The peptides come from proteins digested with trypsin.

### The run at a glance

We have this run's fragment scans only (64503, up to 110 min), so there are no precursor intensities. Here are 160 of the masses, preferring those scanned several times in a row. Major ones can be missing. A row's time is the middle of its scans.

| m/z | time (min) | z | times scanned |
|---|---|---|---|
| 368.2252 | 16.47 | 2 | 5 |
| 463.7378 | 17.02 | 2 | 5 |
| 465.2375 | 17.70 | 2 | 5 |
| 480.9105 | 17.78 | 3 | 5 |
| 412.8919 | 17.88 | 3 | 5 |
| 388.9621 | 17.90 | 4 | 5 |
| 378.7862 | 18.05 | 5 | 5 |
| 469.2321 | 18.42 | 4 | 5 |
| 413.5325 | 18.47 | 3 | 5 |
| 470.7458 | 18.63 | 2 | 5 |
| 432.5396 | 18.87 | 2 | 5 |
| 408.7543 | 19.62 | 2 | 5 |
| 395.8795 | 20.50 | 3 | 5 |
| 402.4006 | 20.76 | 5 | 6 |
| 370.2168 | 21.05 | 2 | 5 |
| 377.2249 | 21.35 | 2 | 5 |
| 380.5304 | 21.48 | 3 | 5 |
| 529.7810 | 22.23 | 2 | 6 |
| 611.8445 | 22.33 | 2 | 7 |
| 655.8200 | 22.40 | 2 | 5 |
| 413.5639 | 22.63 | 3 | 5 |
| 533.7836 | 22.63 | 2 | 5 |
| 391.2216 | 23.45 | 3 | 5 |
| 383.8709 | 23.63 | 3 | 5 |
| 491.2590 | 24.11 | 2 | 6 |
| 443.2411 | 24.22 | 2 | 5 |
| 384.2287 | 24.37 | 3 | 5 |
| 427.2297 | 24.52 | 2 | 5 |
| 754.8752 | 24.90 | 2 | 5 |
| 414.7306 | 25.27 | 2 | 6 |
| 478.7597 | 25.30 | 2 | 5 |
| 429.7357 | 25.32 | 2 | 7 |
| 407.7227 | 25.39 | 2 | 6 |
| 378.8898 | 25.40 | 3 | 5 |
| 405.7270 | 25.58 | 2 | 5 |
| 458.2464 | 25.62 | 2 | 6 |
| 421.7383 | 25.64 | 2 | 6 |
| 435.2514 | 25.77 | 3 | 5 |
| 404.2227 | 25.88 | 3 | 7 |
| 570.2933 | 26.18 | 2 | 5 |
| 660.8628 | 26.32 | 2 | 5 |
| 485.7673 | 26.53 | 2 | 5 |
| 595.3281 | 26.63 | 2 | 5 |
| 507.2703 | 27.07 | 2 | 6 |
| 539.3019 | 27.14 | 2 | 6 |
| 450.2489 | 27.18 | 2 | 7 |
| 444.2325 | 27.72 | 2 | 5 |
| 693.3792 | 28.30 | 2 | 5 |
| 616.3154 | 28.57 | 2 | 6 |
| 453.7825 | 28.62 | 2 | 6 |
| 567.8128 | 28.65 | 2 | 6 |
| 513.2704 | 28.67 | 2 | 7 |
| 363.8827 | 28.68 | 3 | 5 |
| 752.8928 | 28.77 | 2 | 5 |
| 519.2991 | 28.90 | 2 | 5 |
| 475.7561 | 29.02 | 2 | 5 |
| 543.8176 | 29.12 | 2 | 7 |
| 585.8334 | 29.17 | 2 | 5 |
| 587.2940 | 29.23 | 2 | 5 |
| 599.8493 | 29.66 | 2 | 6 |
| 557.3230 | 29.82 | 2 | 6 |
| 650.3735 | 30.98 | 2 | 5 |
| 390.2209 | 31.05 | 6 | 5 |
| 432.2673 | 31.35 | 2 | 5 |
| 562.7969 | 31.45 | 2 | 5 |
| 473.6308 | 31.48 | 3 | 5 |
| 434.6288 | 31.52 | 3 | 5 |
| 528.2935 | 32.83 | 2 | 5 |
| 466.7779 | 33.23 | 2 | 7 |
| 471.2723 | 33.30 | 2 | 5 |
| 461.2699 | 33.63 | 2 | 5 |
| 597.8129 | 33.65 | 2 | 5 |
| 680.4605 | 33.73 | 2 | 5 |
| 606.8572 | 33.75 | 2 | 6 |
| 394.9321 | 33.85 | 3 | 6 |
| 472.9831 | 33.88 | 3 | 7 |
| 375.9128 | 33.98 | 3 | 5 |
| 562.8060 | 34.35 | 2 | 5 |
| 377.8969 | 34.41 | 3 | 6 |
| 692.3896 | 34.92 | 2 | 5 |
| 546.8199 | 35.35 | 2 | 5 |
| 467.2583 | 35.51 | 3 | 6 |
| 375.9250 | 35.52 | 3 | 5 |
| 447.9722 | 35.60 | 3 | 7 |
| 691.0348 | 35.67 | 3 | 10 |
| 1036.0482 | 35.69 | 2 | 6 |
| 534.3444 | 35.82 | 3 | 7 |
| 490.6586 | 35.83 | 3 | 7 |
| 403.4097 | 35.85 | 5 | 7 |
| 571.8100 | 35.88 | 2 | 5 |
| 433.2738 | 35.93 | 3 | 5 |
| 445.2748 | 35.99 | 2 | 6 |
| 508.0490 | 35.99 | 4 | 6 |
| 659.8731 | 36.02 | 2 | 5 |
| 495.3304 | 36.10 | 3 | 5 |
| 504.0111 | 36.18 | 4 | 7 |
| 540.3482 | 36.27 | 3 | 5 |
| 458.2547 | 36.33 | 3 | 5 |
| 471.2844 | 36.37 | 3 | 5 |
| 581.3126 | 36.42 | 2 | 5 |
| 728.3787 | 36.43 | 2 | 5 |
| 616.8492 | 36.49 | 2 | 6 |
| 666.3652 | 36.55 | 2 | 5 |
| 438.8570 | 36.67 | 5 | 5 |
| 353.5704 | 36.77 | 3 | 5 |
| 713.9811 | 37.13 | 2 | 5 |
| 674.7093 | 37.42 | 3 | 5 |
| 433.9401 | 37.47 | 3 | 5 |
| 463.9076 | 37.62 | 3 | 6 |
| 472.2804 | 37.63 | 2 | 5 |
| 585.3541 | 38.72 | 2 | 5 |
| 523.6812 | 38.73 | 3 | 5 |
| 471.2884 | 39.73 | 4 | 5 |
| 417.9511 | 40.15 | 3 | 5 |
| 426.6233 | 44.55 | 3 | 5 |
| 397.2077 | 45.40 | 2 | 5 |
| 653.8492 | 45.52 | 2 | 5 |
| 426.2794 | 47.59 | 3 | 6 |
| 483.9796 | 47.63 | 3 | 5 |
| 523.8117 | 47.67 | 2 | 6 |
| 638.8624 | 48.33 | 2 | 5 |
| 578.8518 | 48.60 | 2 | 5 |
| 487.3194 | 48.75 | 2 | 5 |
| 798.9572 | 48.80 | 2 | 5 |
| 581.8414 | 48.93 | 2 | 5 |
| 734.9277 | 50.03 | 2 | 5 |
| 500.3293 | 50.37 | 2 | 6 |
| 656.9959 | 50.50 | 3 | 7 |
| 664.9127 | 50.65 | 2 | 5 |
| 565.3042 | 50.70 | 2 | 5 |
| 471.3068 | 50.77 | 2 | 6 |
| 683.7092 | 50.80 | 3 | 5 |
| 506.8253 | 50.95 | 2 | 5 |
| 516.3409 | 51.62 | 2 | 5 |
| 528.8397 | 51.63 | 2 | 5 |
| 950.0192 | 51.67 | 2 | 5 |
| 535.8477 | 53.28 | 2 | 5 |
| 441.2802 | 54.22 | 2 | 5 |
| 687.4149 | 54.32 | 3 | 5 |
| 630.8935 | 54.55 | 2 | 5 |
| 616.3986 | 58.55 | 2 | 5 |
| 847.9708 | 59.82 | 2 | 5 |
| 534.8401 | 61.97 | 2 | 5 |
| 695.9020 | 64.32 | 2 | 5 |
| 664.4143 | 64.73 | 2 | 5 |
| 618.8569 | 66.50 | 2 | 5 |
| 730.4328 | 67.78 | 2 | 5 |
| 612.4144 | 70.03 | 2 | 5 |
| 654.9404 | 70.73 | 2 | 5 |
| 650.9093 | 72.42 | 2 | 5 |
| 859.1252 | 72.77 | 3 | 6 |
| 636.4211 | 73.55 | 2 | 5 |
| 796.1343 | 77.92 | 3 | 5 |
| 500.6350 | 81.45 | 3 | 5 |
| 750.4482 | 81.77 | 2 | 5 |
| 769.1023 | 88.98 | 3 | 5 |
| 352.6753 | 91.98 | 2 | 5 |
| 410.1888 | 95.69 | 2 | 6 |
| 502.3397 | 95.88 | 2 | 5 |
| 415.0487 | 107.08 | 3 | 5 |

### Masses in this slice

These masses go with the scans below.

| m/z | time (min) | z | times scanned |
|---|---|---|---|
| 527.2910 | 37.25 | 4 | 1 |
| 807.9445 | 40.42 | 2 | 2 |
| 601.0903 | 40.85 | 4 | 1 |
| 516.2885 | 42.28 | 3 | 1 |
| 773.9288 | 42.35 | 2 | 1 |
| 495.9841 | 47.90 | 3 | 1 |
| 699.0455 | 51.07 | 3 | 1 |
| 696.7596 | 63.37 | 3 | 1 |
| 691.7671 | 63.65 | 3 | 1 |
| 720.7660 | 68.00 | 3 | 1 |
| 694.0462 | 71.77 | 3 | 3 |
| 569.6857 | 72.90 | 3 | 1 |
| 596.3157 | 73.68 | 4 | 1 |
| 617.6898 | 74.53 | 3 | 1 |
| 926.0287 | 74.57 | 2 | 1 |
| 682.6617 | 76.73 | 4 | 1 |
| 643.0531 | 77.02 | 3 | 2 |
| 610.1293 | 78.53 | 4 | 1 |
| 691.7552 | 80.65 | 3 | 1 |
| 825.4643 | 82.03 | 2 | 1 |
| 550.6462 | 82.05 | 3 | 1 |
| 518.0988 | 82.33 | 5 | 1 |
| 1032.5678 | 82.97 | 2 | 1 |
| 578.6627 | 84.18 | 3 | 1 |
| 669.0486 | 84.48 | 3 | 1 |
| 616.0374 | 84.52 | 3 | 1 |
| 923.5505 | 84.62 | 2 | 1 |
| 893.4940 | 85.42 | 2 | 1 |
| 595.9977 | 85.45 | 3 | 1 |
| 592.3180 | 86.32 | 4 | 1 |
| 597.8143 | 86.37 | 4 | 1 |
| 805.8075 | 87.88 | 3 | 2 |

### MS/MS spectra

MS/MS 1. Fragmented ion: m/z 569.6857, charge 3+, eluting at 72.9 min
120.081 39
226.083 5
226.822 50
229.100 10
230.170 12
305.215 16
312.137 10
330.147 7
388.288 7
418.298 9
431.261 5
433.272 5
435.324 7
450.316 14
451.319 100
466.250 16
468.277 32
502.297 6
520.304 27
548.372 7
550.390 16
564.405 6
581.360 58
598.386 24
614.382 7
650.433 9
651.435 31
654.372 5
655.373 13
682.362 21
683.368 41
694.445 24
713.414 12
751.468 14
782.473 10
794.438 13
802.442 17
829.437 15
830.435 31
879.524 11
Peptide call: [+304.2071]-GVGFEHLVLK[+304.2071]
Chance of being right: 90%
Other possibilities: n/a
Identified fragments: immonium F 120.08, tag ion 305.22, y1+ 451.32, b6++ 466.25, y2+ 564.41, b5+ 794.44

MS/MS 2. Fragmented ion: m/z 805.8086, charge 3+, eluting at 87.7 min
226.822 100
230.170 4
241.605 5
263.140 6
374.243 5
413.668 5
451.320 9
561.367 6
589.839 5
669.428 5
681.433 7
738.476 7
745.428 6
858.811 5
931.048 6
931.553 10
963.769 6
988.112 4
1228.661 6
Peptide call: none found

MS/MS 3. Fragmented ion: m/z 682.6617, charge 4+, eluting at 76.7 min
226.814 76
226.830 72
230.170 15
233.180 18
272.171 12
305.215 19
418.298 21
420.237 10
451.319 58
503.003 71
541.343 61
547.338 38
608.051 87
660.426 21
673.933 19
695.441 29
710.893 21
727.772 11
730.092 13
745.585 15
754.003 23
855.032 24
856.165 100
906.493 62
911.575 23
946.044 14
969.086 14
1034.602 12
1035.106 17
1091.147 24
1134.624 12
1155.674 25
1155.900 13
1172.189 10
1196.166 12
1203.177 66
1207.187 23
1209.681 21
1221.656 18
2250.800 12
Peptide call: [+304.2071]-LELMDISDTK[+304.2071]K[+304.2071]PGVLR
Chance of being right: 99%
Other possibilities: n/a
Identified fragments: tag ion 305.22, b1+ 418.30, y8+++ 503.00, y5+ 541.34, b2+ 547.34, y11+++ 608.05, b3+ 660.43, y14+++ 727.77, y8++ 754.00, y10++ 855.03, b5+ 906.49, y11++ 911.58, y12++ 969.09, y13++ 1034.60, y13++ isotope 1035.11, y14++ 1091.15, y15++ 1155.67

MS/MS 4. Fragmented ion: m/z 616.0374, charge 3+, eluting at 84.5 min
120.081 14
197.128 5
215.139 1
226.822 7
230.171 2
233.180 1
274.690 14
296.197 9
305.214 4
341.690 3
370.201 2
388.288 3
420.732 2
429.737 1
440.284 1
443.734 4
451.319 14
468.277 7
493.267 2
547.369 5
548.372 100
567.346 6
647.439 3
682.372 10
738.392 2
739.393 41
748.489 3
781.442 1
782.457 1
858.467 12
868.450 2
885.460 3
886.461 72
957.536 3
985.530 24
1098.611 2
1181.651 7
Peptide call: [+304.2071]-YVDGFVLTVPK[+304.2071]
Chance of being right: 99%
Other possibilities: n/a
Identified fragments: immonium F 120.08, internal VP 197.13, internal LT 215.14, y2++ 274.69, tag ion 305.21, a1+ 440.28, y1+ 451.32, b1+ 468.28, y2+ 548.37, b2+ 567.35, y3+ 647.44, b3+ 682.37, b4+ 739.39, y4+ 748.49, a5+ 858.47, b5-H2O+ 868.45, b5+ 886.46, a6+ 957.54, b6+ 985.53, b7+ 1098.61, b8-H2O+ 1181.65

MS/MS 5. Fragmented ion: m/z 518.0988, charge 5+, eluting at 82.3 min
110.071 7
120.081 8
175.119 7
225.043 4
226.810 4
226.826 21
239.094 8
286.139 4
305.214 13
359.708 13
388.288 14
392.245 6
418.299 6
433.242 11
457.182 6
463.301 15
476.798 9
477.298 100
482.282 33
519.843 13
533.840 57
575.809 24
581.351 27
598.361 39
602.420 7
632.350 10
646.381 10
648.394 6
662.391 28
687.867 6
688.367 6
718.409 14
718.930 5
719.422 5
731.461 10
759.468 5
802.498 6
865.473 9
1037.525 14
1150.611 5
Peptide call: [+304.2071]-SEK[+304.2071]LEQLIGDFHVGHIR
Chance of being right: 99%
Other possibilities: n/a
Identified fragments: immonium H 110.07, immonium F 120.08, y1+ 175.12, internal IGD 286.14, tag ion 305.21, y6++ 359.71, b1+ 392.25, y7++ 433.24, internal GDFH 457.18, b3++ 477.30, y4+ 482.28, b4++ 533.84, y10++ 575.81, y5+ 581.35, b5++ 598.36, y11++ 632.35, b6++ 662.39, y12-NH3++ 687.87, y12-NH3++ isotope 688.37, y6+ 718.41, b7++ 718.93, y7+ 865.47, y9+ 1037.53, y10+ 1150.61

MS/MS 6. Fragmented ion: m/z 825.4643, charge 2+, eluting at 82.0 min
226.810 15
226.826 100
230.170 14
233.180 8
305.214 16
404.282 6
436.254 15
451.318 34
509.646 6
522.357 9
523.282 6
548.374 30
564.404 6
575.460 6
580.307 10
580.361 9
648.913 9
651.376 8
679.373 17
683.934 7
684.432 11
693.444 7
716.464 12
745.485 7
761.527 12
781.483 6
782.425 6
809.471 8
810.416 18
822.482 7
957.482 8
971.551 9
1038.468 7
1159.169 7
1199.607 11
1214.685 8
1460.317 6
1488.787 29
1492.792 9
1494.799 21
Peptide call: [+304.2071]-MSGVMFLEK[+304.2071]
Chance of being right: 99%
Other possibilities: n/a
Identified fragments: tag ion 305.21, b1+ 436.25, y1+ 451.32, b2+ 523.28, b3+ 580.31, y2+ 580.36, a4+ 651.38, b4+ 679.37, y3+ 693.44, a5+ 782.43, b5+ 810.42, b6+ 957.48, y5+ 971.55, b8+ 1199.61

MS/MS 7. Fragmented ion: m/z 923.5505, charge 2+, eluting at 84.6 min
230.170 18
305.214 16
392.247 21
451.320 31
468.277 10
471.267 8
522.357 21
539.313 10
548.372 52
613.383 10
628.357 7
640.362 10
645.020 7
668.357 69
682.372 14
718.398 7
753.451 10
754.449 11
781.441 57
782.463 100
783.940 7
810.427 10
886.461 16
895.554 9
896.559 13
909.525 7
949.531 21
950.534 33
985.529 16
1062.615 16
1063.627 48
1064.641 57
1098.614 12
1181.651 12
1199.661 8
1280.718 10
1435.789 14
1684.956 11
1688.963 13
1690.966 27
The same neutral mass as scan 4, at another charge and at about the same time. The peaks in common include scan 4's b1+, b3+, b5+, b6+, b7+, y1+ and y2+.
Peptide call: [+304.2071]-YVDGFVLTVPK[+304.2071]
Chance of being right: 99%
Other possibilities: n/a
Identified fragments: tag ion 305.21, y1+ 451.32, b1+ 468.28, y2+ 548.37, b3+ 682.37, b5+ 886.46, b6+ 985.53, b7+ 1098.61, b8-H2O+ 1181.65, b8+ 1199.66, b9-H2O+ 1280.72

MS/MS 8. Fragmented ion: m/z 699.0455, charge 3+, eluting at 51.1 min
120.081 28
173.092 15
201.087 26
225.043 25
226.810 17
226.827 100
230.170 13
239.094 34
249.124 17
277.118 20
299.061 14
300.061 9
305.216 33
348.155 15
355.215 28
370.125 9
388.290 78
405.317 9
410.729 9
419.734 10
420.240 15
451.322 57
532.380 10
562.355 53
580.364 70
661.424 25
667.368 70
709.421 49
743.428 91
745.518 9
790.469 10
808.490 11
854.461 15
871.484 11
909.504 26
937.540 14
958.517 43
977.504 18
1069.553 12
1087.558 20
Peptide call: AEFEK[+304.2071]VESQYEK[+304.2071]
Chance of being right: 99%
Other possibilities: n/a
Identified fragments: immonium F 120.08, a2+ 173.09, b2+ 201.09, internal EF-CO 249.12, internal EF 277.12, tag ion 305.22, b3+ 348.16, y1+ 451.32, internal K[+304.2071]V 532.38, y2-H2O+ 562.36, y2+ 580.36, internal EK[+304.2071]V 661.42, internal FEK[+304.2071] 709.42, y3+ 743.43, internal EK[+304.2071]VE 790.47, internal FEK[+304.2071]V 808.49, y4-NH3+ 854.46, y4+ 871.48, b5+ 909.50, y5+ 958.52, y6-H2O+ 1069.55, y6+ 1087.56

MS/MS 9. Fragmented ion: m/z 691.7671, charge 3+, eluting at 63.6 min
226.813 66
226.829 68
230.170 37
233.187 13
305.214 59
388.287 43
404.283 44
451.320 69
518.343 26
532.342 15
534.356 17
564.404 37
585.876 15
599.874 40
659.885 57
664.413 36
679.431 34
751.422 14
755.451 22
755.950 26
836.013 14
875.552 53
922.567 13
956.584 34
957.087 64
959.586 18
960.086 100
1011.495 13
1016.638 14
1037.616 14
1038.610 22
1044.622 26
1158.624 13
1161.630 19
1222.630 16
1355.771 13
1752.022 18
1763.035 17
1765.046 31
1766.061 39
Peptide call: [+304.2071]-VQAK[+304.2071]YPVDLK[+304.2071]
Chance of being right: 99%
Other possibilities: n/a
Identified fragments: tag ion 305.21, b1+ 404.28, y1+ 451.32, b4++ 518.34, b2+ 532.34, y2+ 564.40, b5++ 599.87, y3+ 679.43, b8++ 755.45, b8++ isotope 755.95, y5+ 875.55, y6+ 1038.61

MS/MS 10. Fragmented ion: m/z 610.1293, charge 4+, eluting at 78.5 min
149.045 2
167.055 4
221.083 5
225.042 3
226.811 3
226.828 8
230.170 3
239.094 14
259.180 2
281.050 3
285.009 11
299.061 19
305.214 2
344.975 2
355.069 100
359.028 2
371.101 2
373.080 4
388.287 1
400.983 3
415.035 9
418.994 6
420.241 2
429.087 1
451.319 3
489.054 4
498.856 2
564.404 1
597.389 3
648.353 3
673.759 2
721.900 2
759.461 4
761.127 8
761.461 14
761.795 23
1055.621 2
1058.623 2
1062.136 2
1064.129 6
Peptide call: [+304.2071]-DVEPIRQALDK[+304.2071]LK[+304.2071]
Chance of being right: 90%
Other possibilities: n/a
Identified fragments: tag ion 305.21, b1+ 420.24, y1+ 451.32, y3++ 498.86, y2+ 564.40, y10+++ 597.39, b3+ 648.35

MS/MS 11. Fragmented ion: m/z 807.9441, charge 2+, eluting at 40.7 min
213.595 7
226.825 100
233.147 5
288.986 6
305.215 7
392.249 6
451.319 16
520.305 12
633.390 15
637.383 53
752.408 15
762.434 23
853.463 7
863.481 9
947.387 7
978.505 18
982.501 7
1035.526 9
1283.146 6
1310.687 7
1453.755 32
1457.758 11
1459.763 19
Peptide call: [+304.2071]-SQIETN[+0.9840]GEK[+304.2071]
Chance of being right: 99%
Other possibilities: n/a
Identified fragments: tag ion 305.22, b1+ 392.25, y1+ 451.32, b2+ 520.31, b3+ 633.39, y3+ 637.38, y4+ 752.41, b4+ 762.43, y5+ 853.46, b5+ 863.48, b6+ 978.51, y6+ 982.50, b7+ 1035.53

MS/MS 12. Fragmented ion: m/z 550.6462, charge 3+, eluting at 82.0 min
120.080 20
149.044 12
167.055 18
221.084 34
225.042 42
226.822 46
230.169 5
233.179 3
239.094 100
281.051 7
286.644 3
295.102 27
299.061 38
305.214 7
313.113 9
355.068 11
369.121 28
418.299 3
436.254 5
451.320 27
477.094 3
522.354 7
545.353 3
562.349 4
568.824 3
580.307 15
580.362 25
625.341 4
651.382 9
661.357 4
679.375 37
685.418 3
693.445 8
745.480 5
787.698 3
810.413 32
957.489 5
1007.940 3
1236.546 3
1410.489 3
The same neutral mass as scan 6, at another charge and at about the same time. Recurring here: scan 6's b1+, b3+, b4+, b5+, b6+, y1+, y2+ and y3+.
Peptide call: [+304.2071]-MSGVMFLEK[+304.2071]
Chance of being right: 99%
Other possibilities: n/a
Identified fragments: immonium F 120.08, tag ion 305.21, b1+ 436.25, y1+ 451.32, y2-H2O+ 562.35, b3+ 580.31, y2+ 580.36, a4+ 651.38, b4+ 679.38, y3+ 693.45, b5+ 810.41, b6+ 957.49

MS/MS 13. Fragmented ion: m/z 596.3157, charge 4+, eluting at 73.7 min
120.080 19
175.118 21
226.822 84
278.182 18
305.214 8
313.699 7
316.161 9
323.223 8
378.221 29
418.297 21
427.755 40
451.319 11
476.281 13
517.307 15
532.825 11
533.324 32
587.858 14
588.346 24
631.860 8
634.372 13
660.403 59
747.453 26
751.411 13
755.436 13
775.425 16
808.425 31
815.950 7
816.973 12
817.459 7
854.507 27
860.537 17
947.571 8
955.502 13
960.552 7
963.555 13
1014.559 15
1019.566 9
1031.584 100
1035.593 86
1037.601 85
Peptide call: [+304.2071]-IHAEVPLSEM[+15.9949]FGYATQLR
Chance of being right: 99%
Other possibilities: n/a
Identified fragments: immonium F 120.08, y1+ 175.12, b2++ 278.18, tag ion 305.21, b3++ 313.70, b4++ 378.22, b1+ 418.30, b5++ 427.76, b6++ 476.28, y4+ 517.31, b7++ 532.83, y5+ 588.35, b9-H2O++ 631.86, y6+ 751.41, b4+ 755.44, y7+ 808.43, b5+ 854.51, y8+ 955.50
Probable co-eluting peptide: [+304.2071]-LDTLLSAR (2+), giving b2+ 533.32, b3+ 634.37, y6+ 660.40, b4+ 747.45, y7+ 775.43, b5+ 860.54, b6+ 947.57

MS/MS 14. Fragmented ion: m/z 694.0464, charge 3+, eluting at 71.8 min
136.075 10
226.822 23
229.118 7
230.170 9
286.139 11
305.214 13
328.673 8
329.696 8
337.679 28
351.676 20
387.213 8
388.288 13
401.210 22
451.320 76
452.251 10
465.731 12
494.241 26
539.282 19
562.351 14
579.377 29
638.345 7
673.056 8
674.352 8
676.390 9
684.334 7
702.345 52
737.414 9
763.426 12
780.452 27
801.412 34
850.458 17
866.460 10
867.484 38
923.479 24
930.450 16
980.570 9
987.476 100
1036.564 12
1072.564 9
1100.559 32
Peptide call: [+304.2071]-M[+15.9949]SYVEGLLSSNQK[+304.2071]
Chance of being right: 99%
Other possibilities: n/a
Identified fragments: immonium Y 136.08, internal VE 229.12, internal VEG 286.14, tag ion 305.21, y1+ 451.32, b1+ 452.25, b2+ 539.28, y2-NH3+ 562.35, y2+ 579.38, b3-CH4SO+ 638.35, a3+ 674.35, y3-NH3+ 676.39, b3-H2O+ 684.33, b3+ 702.35, b4-CH4SO+ 737.41, y4-NH3+ 763.43, y4+ 780.45, b4+ 801.41, y5-NH3+ 850.46, b5-CH4SO+ 866.46, y5+ 867.48, b6-CH4SO+ 923.48, b5+ 930.45, y6+ 980.57, b6+ 987.48, b7-CH4SO+ 1036.56, a7+ 1072.56, b7+ 1100.56

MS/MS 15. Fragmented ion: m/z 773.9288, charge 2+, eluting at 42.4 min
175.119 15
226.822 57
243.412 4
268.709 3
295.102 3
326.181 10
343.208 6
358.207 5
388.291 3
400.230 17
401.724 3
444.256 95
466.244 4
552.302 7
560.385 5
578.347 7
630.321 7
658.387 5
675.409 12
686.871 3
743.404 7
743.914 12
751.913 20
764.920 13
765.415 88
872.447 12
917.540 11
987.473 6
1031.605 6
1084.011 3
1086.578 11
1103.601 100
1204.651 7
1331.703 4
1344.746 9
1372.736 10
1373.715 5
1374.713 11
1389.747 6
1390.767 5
Peptide call: [+304.2071]-VRDIEADTPAR
Chance of being right: 99%
Other possibilities: n/a
Identified fragments: y1+ 175.12, y3-NH3+ 326.18, y3+ 343.21, y4+ 444.26, b7++ 552.30, b2+ 560.39, y6+ 630.32, b3-NH3+ 658.39, b3+ 675.41, b10++ 686.87, parent-H2O++ 764.92, parent-NH3++ 765.42, y8+ 872.45, b5+ 917.54, y9+ 987.47, b7-NH3+ 1086.58, b7+ 1103.60, b8+ 1204.65, a10+ 1344.75, b10+ 1372.74

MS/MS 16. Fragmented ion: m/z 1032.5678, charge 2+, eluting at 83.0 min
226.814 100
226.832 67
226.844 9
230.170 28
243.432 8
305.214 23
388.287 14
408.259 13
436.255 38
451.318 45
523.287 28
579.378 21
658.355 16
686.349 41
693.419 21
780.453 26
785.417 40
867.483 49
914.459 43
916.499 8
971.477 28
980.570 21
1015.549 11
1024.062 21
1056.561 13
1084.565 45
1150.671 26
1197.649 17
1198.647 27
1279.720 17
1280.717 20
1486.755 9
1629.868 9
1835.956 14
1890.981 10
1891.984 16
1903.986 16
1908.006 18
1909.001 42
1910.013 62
Relative to scan 14, the neutral mass is about 16.00 Da lighter. Shared peaks include that scan's y1+, y2+, y4+, y5+ and y6+. Shifted by that mass: that scan's b1+ to 436.26, b2+ to 523.29, b3+ to 686.35, b4+ to 785.42, b5+ to 914.46.
Peptide call: [+304.2071]-MSYVEGLLSSNQK[+304.2071]
Chance of being right: 99%
Other possibilities: n/a
Identified fragments: tag ion 305.21, a1+ 408.26, b1+ 436.26, y1+ 451.32, b2+ 523.29, y2+ 579.38, a3+ 658.36, b3+ 686.35, y3+ 693.42, y4+ 780.45, b4+ 785.42, y5+ 867.48, b5+ 914.46, b6+ 971.48, y6+ 980.57, parent-NH3++ 1024.06, b7+ 1084.57, y8+ 1150.67, b8+ 1197.65, y9+ 1279.72, y9+ isotope 1280.72

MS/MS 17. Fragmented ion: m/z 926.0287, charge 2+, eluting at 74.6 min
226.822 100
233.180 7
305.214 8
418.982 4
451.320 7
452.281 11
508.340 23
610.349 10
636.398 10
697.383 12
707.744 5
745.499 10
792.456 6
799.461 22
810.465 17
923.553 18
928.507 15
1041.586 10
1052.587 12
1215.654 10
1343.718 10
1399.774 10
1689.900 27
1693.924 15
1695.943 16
Peptide call: [+304.2071]-FGTSLIEYQGK[+304.2071]
Chance of being right: 99%
Other possibilities: n/a
Identified fragments: tag ion 305.21, y1+ 451.32, b1+ 452.28, y2+ 508.34, b3+ 610.35, y3+ 636.40, b4+ 697.38, b5-H2O+ 792.46, y4+ 799.46, b5+ 810.47, b6+ 923.55, y5+ 928.51, y6+ 1041.59, b7+ 1052.59, b8+ 1215.65, b9+ 1343.72, y10+ 1399.77

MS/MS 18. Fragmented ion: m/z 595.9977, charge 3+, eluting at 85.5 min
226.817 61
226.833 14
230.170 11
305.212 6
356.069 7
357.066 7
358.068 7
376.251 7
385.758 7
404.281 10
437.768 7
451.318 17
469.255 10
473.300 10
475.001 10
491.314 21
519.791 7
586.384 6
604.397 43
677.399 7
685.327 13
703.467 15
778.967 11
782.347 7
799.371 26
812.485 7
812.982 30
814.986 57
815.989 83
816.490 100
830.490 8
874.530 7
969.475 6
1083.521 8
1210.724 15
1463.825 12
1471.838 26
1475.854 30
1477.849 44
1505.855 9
Peptide call: [+304.2071]-VSLVNGLNSEFFR
Chance of being right: 99%
Other possibilities: n/a
Identified fragments: tag ion 305.21, b1+ 404.28, y3+ 469.26, b2-H2O+ 473.30, b2+ 491.31, b3-H2O+ 586.38, b3+ 604.40, y5+ 685.33, b4+ 703.47, y6-NH3+ 782.35, y6+ 799.37, b6+ 874.53, y8+ 969.48, y9+ 1083.52

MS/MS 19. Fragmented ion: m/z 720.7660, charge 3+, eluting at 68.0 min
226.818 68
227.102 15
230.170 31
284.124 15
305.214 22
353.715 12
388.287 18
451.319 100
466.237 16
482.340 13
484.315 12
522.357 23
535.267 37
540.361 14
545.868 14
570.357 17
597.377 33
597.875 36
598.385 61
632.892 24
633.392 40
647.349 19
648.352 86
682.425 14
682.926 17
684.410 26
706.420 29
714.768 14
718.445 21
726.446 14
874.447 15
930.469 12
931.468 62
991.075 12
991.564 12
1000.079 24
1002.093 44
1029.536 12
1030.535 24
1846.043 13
Peptide call: [+304.2071]-K[+304.2071]VMTALDINDK[+304.2071]
Chance of being right: 50%
Other possibilities: another sequence or form (confidence 50%)
Identified fragments: tag ion 305.21, y1+ 451.32, b3++ 484.32, b5++ 570.36, b7++ 684.41, parent-H2O+++ 714.77
Probable co-eluting peptide: [+304.2071]-DDLPEGVYNEQFK[+304.2071] (3+), giving b2+ 535.27, y2+ 598.39, b3+ 648.35, y3+ 726.45, b5+ 874.45, b6+ 931.47, b7+ 1030.54

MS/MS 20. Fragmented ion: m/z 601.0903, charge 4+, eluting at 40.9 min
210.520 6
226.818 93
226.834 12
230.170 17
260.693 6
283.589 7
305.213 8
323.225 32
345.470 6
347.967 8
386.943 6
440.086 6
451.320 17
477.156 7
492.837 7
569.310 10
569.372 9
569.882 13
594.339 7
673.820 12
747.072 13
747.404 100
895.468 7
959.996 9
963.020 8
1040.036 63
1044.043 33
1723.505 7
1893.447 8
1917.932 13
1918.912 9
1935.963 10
Peptide call: unknown

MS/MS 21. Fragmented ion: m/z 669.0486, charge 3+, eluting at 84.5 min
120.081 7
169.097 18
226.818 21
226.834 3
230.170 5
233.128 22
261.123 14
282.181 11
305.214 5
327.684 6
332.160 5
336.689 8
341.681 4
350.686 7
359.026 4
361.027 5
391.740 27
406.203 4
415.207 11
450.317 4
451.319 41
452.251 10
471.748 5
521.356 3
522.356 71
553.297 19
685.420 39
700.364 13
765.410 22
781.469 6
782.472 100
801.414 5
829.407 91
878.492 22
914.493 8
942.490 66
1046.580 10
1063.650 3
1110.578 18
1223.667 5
Peptide call: [+304.2071]-M[+15.9949]TFELPALPYAK[+304.2071]
Chance of being right: 99%
Other possibilities: n/a
Identified fragments: immonium F 120.08, internal PA 169.10, internal PY-CO 233.13, internal PY 261.12, internal LPA 282.18, tag ion 305.21, internal PYA 332.16, y4++ 391.74, y1+ 451.32, b1+ 452.25, y2+ 522.36, b2+ 553.30, y3+ 685.42, b3+ 700.36, b4-CH4SO+ 765.41, y4+ 782.47, a4+ 801.41, b4+ 829.41, b5-CH4SO+ 878.49, a5+ 914.49, b5+ 942.49, b7-CH4SO+ 1046.58, y7+ 1063.65, b7+ 1110.58, b8+ 1223.67

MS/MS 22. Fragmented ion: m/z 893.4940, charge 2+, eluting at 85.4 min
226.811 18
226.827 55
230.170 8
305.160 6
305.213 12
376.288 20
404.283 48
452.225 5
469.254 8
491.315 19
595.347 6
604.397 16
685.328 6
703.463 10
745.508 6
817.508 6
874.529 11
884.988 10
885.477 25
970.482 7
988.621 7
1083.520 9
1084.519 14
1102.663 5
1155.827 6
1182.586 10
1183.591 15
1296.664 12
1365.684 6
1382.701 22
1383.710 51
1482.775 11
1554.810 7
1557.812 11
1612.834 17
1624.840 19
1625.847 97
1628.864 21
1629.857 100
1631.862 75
The same neutral mass as scan 18, in a different charge state and at about the same time. Shared peaks include that scan's b1+, b2+, b3+, b4+, b6+, y3+, y5+ and y9+.
Peptide call: [+304.2071]-VSLVNGLNSEFFR
Chance of being right: 99%
Other possibilities: n/a
Identified fragments: y2-NH3+ 305.16, tag ion 305.21, a1+ 376.29, b1+ 404.28, y3-NH3+ 452.23, y3+ 469.25, b2+ 491.32, b3+ 604.40, y5+ 685.33, b4+ 703.46, b5+ 817.51, b6+ 874.53, y9+ 1083.52, y10+ 1182.59, y12-NH3+ 1365.68, y12+ 1382.70

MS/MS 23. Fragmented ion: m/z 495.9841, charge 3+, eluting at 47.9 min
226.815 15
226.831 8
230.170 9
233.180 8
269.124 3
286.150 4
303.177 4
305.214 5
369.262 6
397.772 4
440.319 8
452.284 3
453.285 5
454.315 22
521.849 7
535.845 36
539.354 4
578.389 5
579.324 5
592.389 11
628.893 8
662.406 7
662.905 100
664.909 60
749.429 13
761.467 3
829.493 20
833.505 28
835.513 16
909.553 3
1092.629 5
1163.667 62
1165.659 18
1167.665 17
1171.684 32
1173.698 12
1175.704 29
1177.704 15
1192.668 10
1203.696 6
Peptide call: [+304.2071]-K[+304.2071]GIYIQR
Chance of being right: 98%
Other possibilities: n/a
Identified fragments: y2-NH3+ 286.15, y2+ 303.18, tag ion 305.21, b1++ 369.26, b2++ 397.77, b3++ 454.32, b4++ 535.85, y4+ 579.32, b5++ 592.39, y6+ 749.43

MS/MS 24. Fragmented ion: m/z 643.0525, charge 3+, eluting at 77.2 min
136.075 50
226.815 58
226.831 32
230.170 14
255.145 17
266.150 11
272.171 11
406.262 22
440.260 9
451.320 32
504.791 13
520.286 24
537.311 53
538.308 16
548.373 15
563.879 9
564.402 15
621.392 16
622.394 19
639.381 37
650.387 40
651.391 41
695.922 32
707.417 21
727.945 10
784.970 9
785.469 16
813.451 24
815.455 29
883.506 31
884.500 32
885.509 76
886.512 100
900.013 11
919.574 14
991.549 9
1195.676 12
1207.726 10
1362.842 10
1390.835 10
Peptide call: [+304.2071]-TLGRFELVGIPPAPR
Chance of being right: 99%
Other possibilities: n/a
Identified fragments: y2-NH3+ 255.15, internal PPA 266.15, y2+ 272.17, b1+ 406.26, y4+ 440.26, b6++ 504.79, y5-NH3+ 520.29, y5+ 537.31, a3+ 548.37, b9++ 639.38, y6+ 650.39, b10++ 695.92, y7+ 707.42, y9+ 919.57, b6-NH3+ 991.55, y11+ 1195.68, a10+ 1362.84, b10+ 1390.84

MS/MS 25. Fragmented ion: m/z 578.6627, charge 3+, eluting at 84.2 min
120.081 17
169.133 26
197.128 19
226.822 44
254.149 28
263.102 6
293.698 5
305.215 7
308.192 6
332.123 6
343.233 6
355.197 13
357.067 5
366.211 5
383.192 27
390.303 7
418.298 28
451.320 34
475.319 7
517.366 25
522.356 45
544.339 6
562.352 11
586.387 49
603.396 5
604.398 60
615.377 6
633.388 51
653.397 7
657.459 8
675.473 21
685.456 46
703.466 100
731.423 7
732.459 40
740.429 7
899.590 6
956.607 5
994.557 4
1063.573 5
Peptide call: [+304.2071]-GLSAVFDSMAK[+304.2071]
Chance of being right: 98%
Other possibilities: n/a
Identified fragments: immonium F 120.08, tag ion 305.22, y1+ 451.32, b2+ 475.32, y2+ 522.36, b3-H2O+ 544.34, b3+ 562.35, b4-H2O+ 615.38, b4+ 633.39, y3+ 653.40, b5+ 732.46, y4+ 740.43, b7+ 994.56, b8-H2O+ 1063.57

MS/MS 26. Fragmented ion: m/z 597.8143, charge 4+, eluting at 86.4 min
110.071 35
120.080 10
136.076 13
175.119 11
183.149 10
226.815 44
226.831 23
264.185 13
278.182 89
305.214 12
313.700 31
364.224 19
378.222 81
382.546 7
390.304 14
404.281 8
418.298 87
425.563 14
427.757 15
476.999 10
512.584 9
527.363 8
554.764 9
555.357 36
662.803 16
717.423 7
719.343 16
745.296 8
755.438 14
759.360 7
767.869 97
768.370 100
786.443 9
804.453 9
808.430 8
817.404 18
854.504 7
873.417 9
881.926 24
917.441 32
Against scan 13, the neutral mass is about 5.99 Da heavier. Shared peaks include scan 13's b2++, b3++, b4+, b4++, b5+, b5++, y1+ and y7+.
Peptide call: [+304.2071]-IHAEVPLSEMFGYATQLR with a sodium ion in place of a proton (+21.982 Da) (unlocalised)
Chance of being right: 90%
Other possibilities: n/a
Identified fragments: immonium H 110.07, immonium F 120.08, immonium Y 136.08, y1+ 175.12, b2++ 278.18, tag ion 305.21, b3++ 313.70, b4++ 378.22, a1+ 390.30, b1+ 418.30, b5++ 427.76, a2+ 527.36, b2+ 555.36, y11++ 662.80, y12++ 719.34, b4+ 755.44, y13-NH3++ 759.36, y13++ 767.87, y13++ isotope 768.37, y7+ 808.43, y14++ 817.40, b5+ 854.50, y15-NH3++ 873.42, y15++ 881.93, y16++ 917.44

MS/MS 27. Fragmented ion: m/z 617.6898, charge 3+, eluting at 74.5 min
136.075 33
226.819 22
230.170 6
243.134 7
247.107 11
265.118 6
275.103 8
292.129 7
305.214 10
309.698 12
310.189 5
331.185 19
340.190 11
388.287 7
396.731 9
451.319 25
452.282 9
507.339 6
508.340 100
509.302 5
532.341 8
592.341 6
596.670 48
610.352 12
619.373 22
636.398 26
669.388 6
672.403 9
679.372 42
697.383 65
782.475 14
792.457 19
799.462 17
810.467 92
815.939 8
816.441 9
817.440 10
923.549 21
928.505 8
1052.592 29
The same neutral mass as scan 17, at another charge and at about the same time. Recurring here: scan 17's b5+, b6+, b7+, y1+, y2+, y3+, y4+ and y5+.
Peptide call: [+304.2071]-FGTSLIEYQGK[+304.2071]
Chance of being right: 99%
Other possibilities: n/a
Identified fragments: immonium Y 136.08, internal IE 243.13, internal YQ 292.13, tag ion 305.21, y3-NH3++ 310.19, y1+ 451.32, b1+ 452.28, y2+ 508.34, b2+ 509.30, b3-H2O+ 592.34, b3+ 610.35, y3-NH3+ 619.37, y3+ 636.40, a4+ 669.39, b4-H2O+ 679.37, b4+ 697.38, a5+ 782.48, b5-H2O+ 792.46, y4+ 799.46, b5+ 810.47, b6+ 923.55, y5+ 928.51, b7+ 1052.59

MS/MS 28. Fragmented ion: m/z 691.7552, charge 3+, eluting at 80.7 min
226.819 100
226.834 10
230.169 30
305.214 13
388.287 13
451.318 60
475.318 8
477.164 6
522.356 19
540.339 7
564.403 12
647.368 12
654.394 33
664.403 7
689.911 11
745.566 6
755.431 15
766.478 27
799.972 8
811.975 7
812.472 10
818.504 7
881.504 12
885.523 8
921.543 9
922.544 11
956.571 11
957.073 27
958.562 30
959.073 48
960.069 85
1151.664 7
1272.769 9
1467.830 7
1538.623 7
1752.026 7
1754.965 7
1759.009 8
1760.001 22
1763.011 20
Peptide call: [+304.2071]-GIGDK[+304.2071]IN[+0.9840]AMLK[+304.2071]
Chance of being right: 99%
Other possibilities: n/a
Identified fragments: tag ion 305.21, y1+ 451.32, b2+ 475.32, b5++ 540.34, y2+ 564.40, b4+ 647.37, b7++ 654.39, b8++ 689.91, b9++ 755.43, y4+ 766.48, y9++ 799.97, b10++ 811.98, b10++ isotope 812.47, y5+ 881.50

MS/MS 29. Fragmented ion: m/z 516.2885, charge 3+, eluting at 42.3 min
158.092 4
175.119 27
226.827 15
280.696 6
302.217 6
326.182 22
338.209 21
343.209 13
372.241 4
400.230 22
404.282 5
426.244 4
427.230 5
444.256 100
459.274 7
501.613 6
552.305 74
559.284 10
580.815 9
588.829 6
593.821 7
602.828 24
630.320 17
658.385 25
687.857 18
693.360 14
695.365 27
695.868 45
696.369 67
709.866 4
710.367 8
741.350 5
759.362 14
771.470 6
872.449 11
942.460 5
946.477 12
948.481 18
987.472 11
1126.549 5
The same neutral mass as scan 15, at another charge and at about the same time. Recurring here: that scan's b7++, y1+, y3+, y4+, y6+, y8+ and y9+.
Peptide call: [+304.2071]-VRDIEADTPAR
Chance of being right: 99%
Other possibilities: n/a
Identified fragments: y1-NH3+ 158.09, y1+ 175.12, b2++ 280.70, y3-NH3+ 326.18, b3++ 338.21, y3+ 343.21, b1+ 404.28, y4-H2O+ 426.24, y4-NH3+ 427.23, y4+ 444.26, b5++ 459.27, b7++ 552.31, y5+ 559.28, b8-H2O++ 593.82, b8++ 602.83, y6+ 630.32, b3-NH3+ 658.39, y7-H2O+ 741.35, y7+ 759.36, b4-NH3+ 771.47, y8+ 872.45, y9+ 987.47, y10-NH3+ 1126.55

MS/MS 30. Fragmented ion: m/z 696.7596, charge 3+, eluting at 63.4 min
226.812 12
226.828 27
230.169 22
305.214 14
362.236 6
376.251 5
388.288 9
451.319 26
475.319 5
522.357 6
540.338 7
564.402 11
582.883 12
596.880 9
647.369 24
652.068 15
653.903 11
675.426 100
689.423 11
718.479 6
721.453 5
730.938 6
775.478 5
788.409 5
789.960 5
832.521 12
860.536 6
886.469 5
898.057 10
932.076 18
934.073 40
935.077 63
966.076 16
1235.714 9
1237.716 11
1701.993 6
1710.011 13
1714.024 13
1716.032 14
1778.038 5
Against scan 28, the neutral mass is about 15.01 Da heavier. Recurring here: that scan's b2+, b4+, b5++, y1+ and y2+.
Peptide call: [+304.2071]-GIGDK[+304.2071]INAM[+15.9949]LK[+304.2071]
Chance of being right: 99%
Other possibilities: n/a
Identified fragments: tag ion 305.21, b1+ 362.24, y1+ 451.32, b2+ 475.32, b5++ 540.34, y2+ 564.40, b6++ 596.88, b4+ 647.37, b7++ 653.90, parent-CH4SO+++ 675.43, b8++ 689.42, y4-CH4SO+ 718.48, y7++ 721.45, y5-CH4SO+ 832.52, y10-NH3+ 1710.01

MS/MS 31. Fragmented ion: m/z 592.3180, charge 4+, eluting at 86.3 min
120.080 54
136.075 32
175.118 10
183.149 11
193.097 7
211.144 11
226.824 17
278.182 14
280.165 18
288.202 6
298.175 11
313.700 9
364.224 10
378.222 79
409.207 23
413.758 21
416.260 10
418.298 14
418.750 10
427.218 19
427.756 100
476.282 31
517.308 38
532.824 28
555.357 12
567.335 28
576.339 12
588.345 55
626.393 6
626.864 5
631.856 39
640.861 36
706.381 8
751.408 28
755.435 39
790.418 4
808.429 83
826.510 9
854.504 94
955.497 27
Compared with scan 13, this peptide measures about 15.99 Da lighter. The peaks in common include scan 13's b6++, b7++, y1+, y4+, y5+, y6+, y7+ and y8+.
Peptide call: [+304.2071]-IHAEVPLSEMFGYATQLR
Chance of being right: 99%
Other possibilities: n/a
Identified fragments: immonium F 120.08, immonium Y 136.08, y1+ 175.12, internal PL-CO 183.15, internal PL 211.14, b2++ 278.18, internal PLS-H2O 280.17, y2+ 288.20, internal PLS 298.18, b3++ 313.70, b4++ 378.22, y3+ 416.26, b1+ 418.30, b5-H2O++ 418.75, internal PLSE 427.22, b5++ 427.76, b6++ 476.28, y4+ 517.31, b7++ 532.82, b2+ 555.36, b8-H2O++ 567.34, b8++ 576.34, y5+ 588.35, b3+ 626.39, b9-H2O++ 631.86, b9++ 640.86, b10++ 706.38, y6+ 751.41, b4+ 755.44, y7-H2O+ 790.42, y7+ 808.43, a5+ 826.51, b5+ 854.50, y8+ 955.50

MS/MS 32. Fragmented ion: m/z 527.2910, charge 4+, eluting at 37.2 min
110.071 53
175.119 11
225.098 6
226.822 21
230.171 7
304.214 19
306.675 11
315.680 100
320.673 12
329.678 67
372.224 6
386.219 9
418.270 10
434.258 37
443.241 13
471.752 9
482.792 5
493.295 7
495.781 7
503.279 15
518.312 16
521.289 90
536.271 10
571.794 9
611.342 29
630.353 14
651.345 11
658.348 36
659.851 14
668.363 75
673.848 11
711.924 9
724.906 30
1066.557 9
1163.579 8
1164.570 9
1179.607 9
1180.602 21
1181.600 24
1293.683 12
Peptide call: [+304.2071]-ESHLNGEAEVEK[+304.2071]R
Chance of being right: 99%
Other possibilities: n/a
Identified fragments: immonium H 110.07, y1+ 175.12, internal SH 225.10, y2++ 304.21, b3-H2O++ 320.67, b3++ 329.68, b4++ 386.22, y4++ 418.27, b1+ 434.26, b5++ 443.24, b6++ 471.75, y5++ 482.79, a2+ 493.30, b2-H2O+ 503.28, y6++ 518.31, b2+ 521.29, b7++ 536.27, b8++ 571.79, y8++ 611.34, a3+ 630.35, b3+ 658.35, y9-NH3++ 659.85, y9++ 668.36, y10++ 724.91

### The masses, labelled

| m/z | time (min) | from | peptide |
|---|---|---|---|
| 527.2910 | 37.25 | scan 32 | [+304.2071]-ESHLNGEAEVEK[+304.2071]R |
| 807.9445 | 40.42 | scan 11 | [+304.2071]-SQIETN[+0.9840]GEK[+304.2071] |
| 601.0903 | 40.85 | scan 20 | no label |
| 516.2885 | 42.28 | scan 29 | [+304.2071]-VRDIEADTPAR |
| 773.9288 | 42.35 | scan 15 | [+304.2071]-VRDIEADTPAR |
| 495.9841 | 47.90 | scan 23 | [+304.2071]-K[+304.2071]GIYIQR |
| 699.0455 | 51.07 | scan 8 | AEFEK[+304.2071]VESQYEK[+304.2071] |
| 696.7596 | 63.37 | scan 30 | [+304.2071]-GIGDK[+304.2071]INAM[+15.9949]LK[+304.2071] |
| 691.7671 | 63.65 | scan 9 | [+304.2071]-VQAK[+304.2071]YPVDLK[+304.2071] |
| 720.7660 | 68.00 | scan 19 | [+304.2071]-K[+304.2071]VMTALDINDK[+304.2071] (uncertain) |
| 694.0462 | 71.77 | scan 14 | [+304.2071]-M[+15.9949]SYVEGLLSSNQK[+304.2071] |
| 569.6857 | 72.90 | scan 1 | [+304.2071]-GVGFEHLVLK[+304.2071] |
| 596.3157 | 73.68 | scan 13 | [+304.2071]-IHAEVPLSEM[+15.9949]FGYATQLR |
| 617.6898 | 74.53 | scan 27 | [+304.2071]-FGTSLIEYQGK[+304.2071] |
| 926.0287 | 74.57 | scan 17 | [+304.2071]-FGTSLIEYQGK[+304.2071] |
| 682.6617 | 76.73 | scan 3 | [+304.2071]-LELMDISDTK[+304.2071]K[+304.2071]PGVLR |
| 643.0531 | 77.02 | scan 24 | [+304.2071]-TLGRFELVGIPPAPR |
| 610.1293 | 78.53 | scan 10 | [+304.2071]-DVEPIRQALDK[+304.2071]LK[+304.2071] |
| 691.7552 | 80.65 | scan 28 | [+304.2071]-GIGDK[+304.2071]IN[+0.9840]AMLK[+304.2071] |
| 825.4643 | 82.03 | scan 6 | [+304.2071]-MSGVMFLEK[+304.2071] |
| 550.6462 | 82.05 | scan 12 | [+304.2071]-MSGVMFLEK[+304.2071] |
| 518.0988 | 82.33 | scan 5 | [+304.2071]-SEK[+304.2071]LEQLIGDFHVGHIR |
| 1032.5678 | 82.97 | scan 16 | [+304.2071]-MSYVEGLLSSNQK[+304.2071] |
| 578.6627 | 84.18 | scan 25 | [+304.2071]-GLSAVFDSMAK[+304.2071] |
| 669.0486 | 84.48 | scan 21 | [+304.2071]-M[+15.9949]TFELPALPYAK[+304.2071] |
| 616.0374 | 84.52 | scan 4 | [+304.2071]-YVDGFVLTVPK[+304.2071] |
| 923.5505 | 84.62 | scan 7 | [+304.2071]-YVDGFVLTVPK[+304.2071] |
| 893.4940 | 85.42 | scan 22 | [+304.2071]-VSLVNGLNSEFFR |
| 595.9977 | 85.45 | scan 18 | [+304.2071]-VSLVNGLNSEFFR |
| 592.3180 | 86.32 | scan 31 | [+304.2071]-IHAEVPLSEMFGYATQLR |
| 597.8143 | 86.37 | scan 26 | [+304.2071]-IHAEVPLSEMFGYATQLR with a sodium ion in place of a proton (+21.982 Da) (unlocalised) |
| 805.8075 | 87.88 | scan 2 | no label |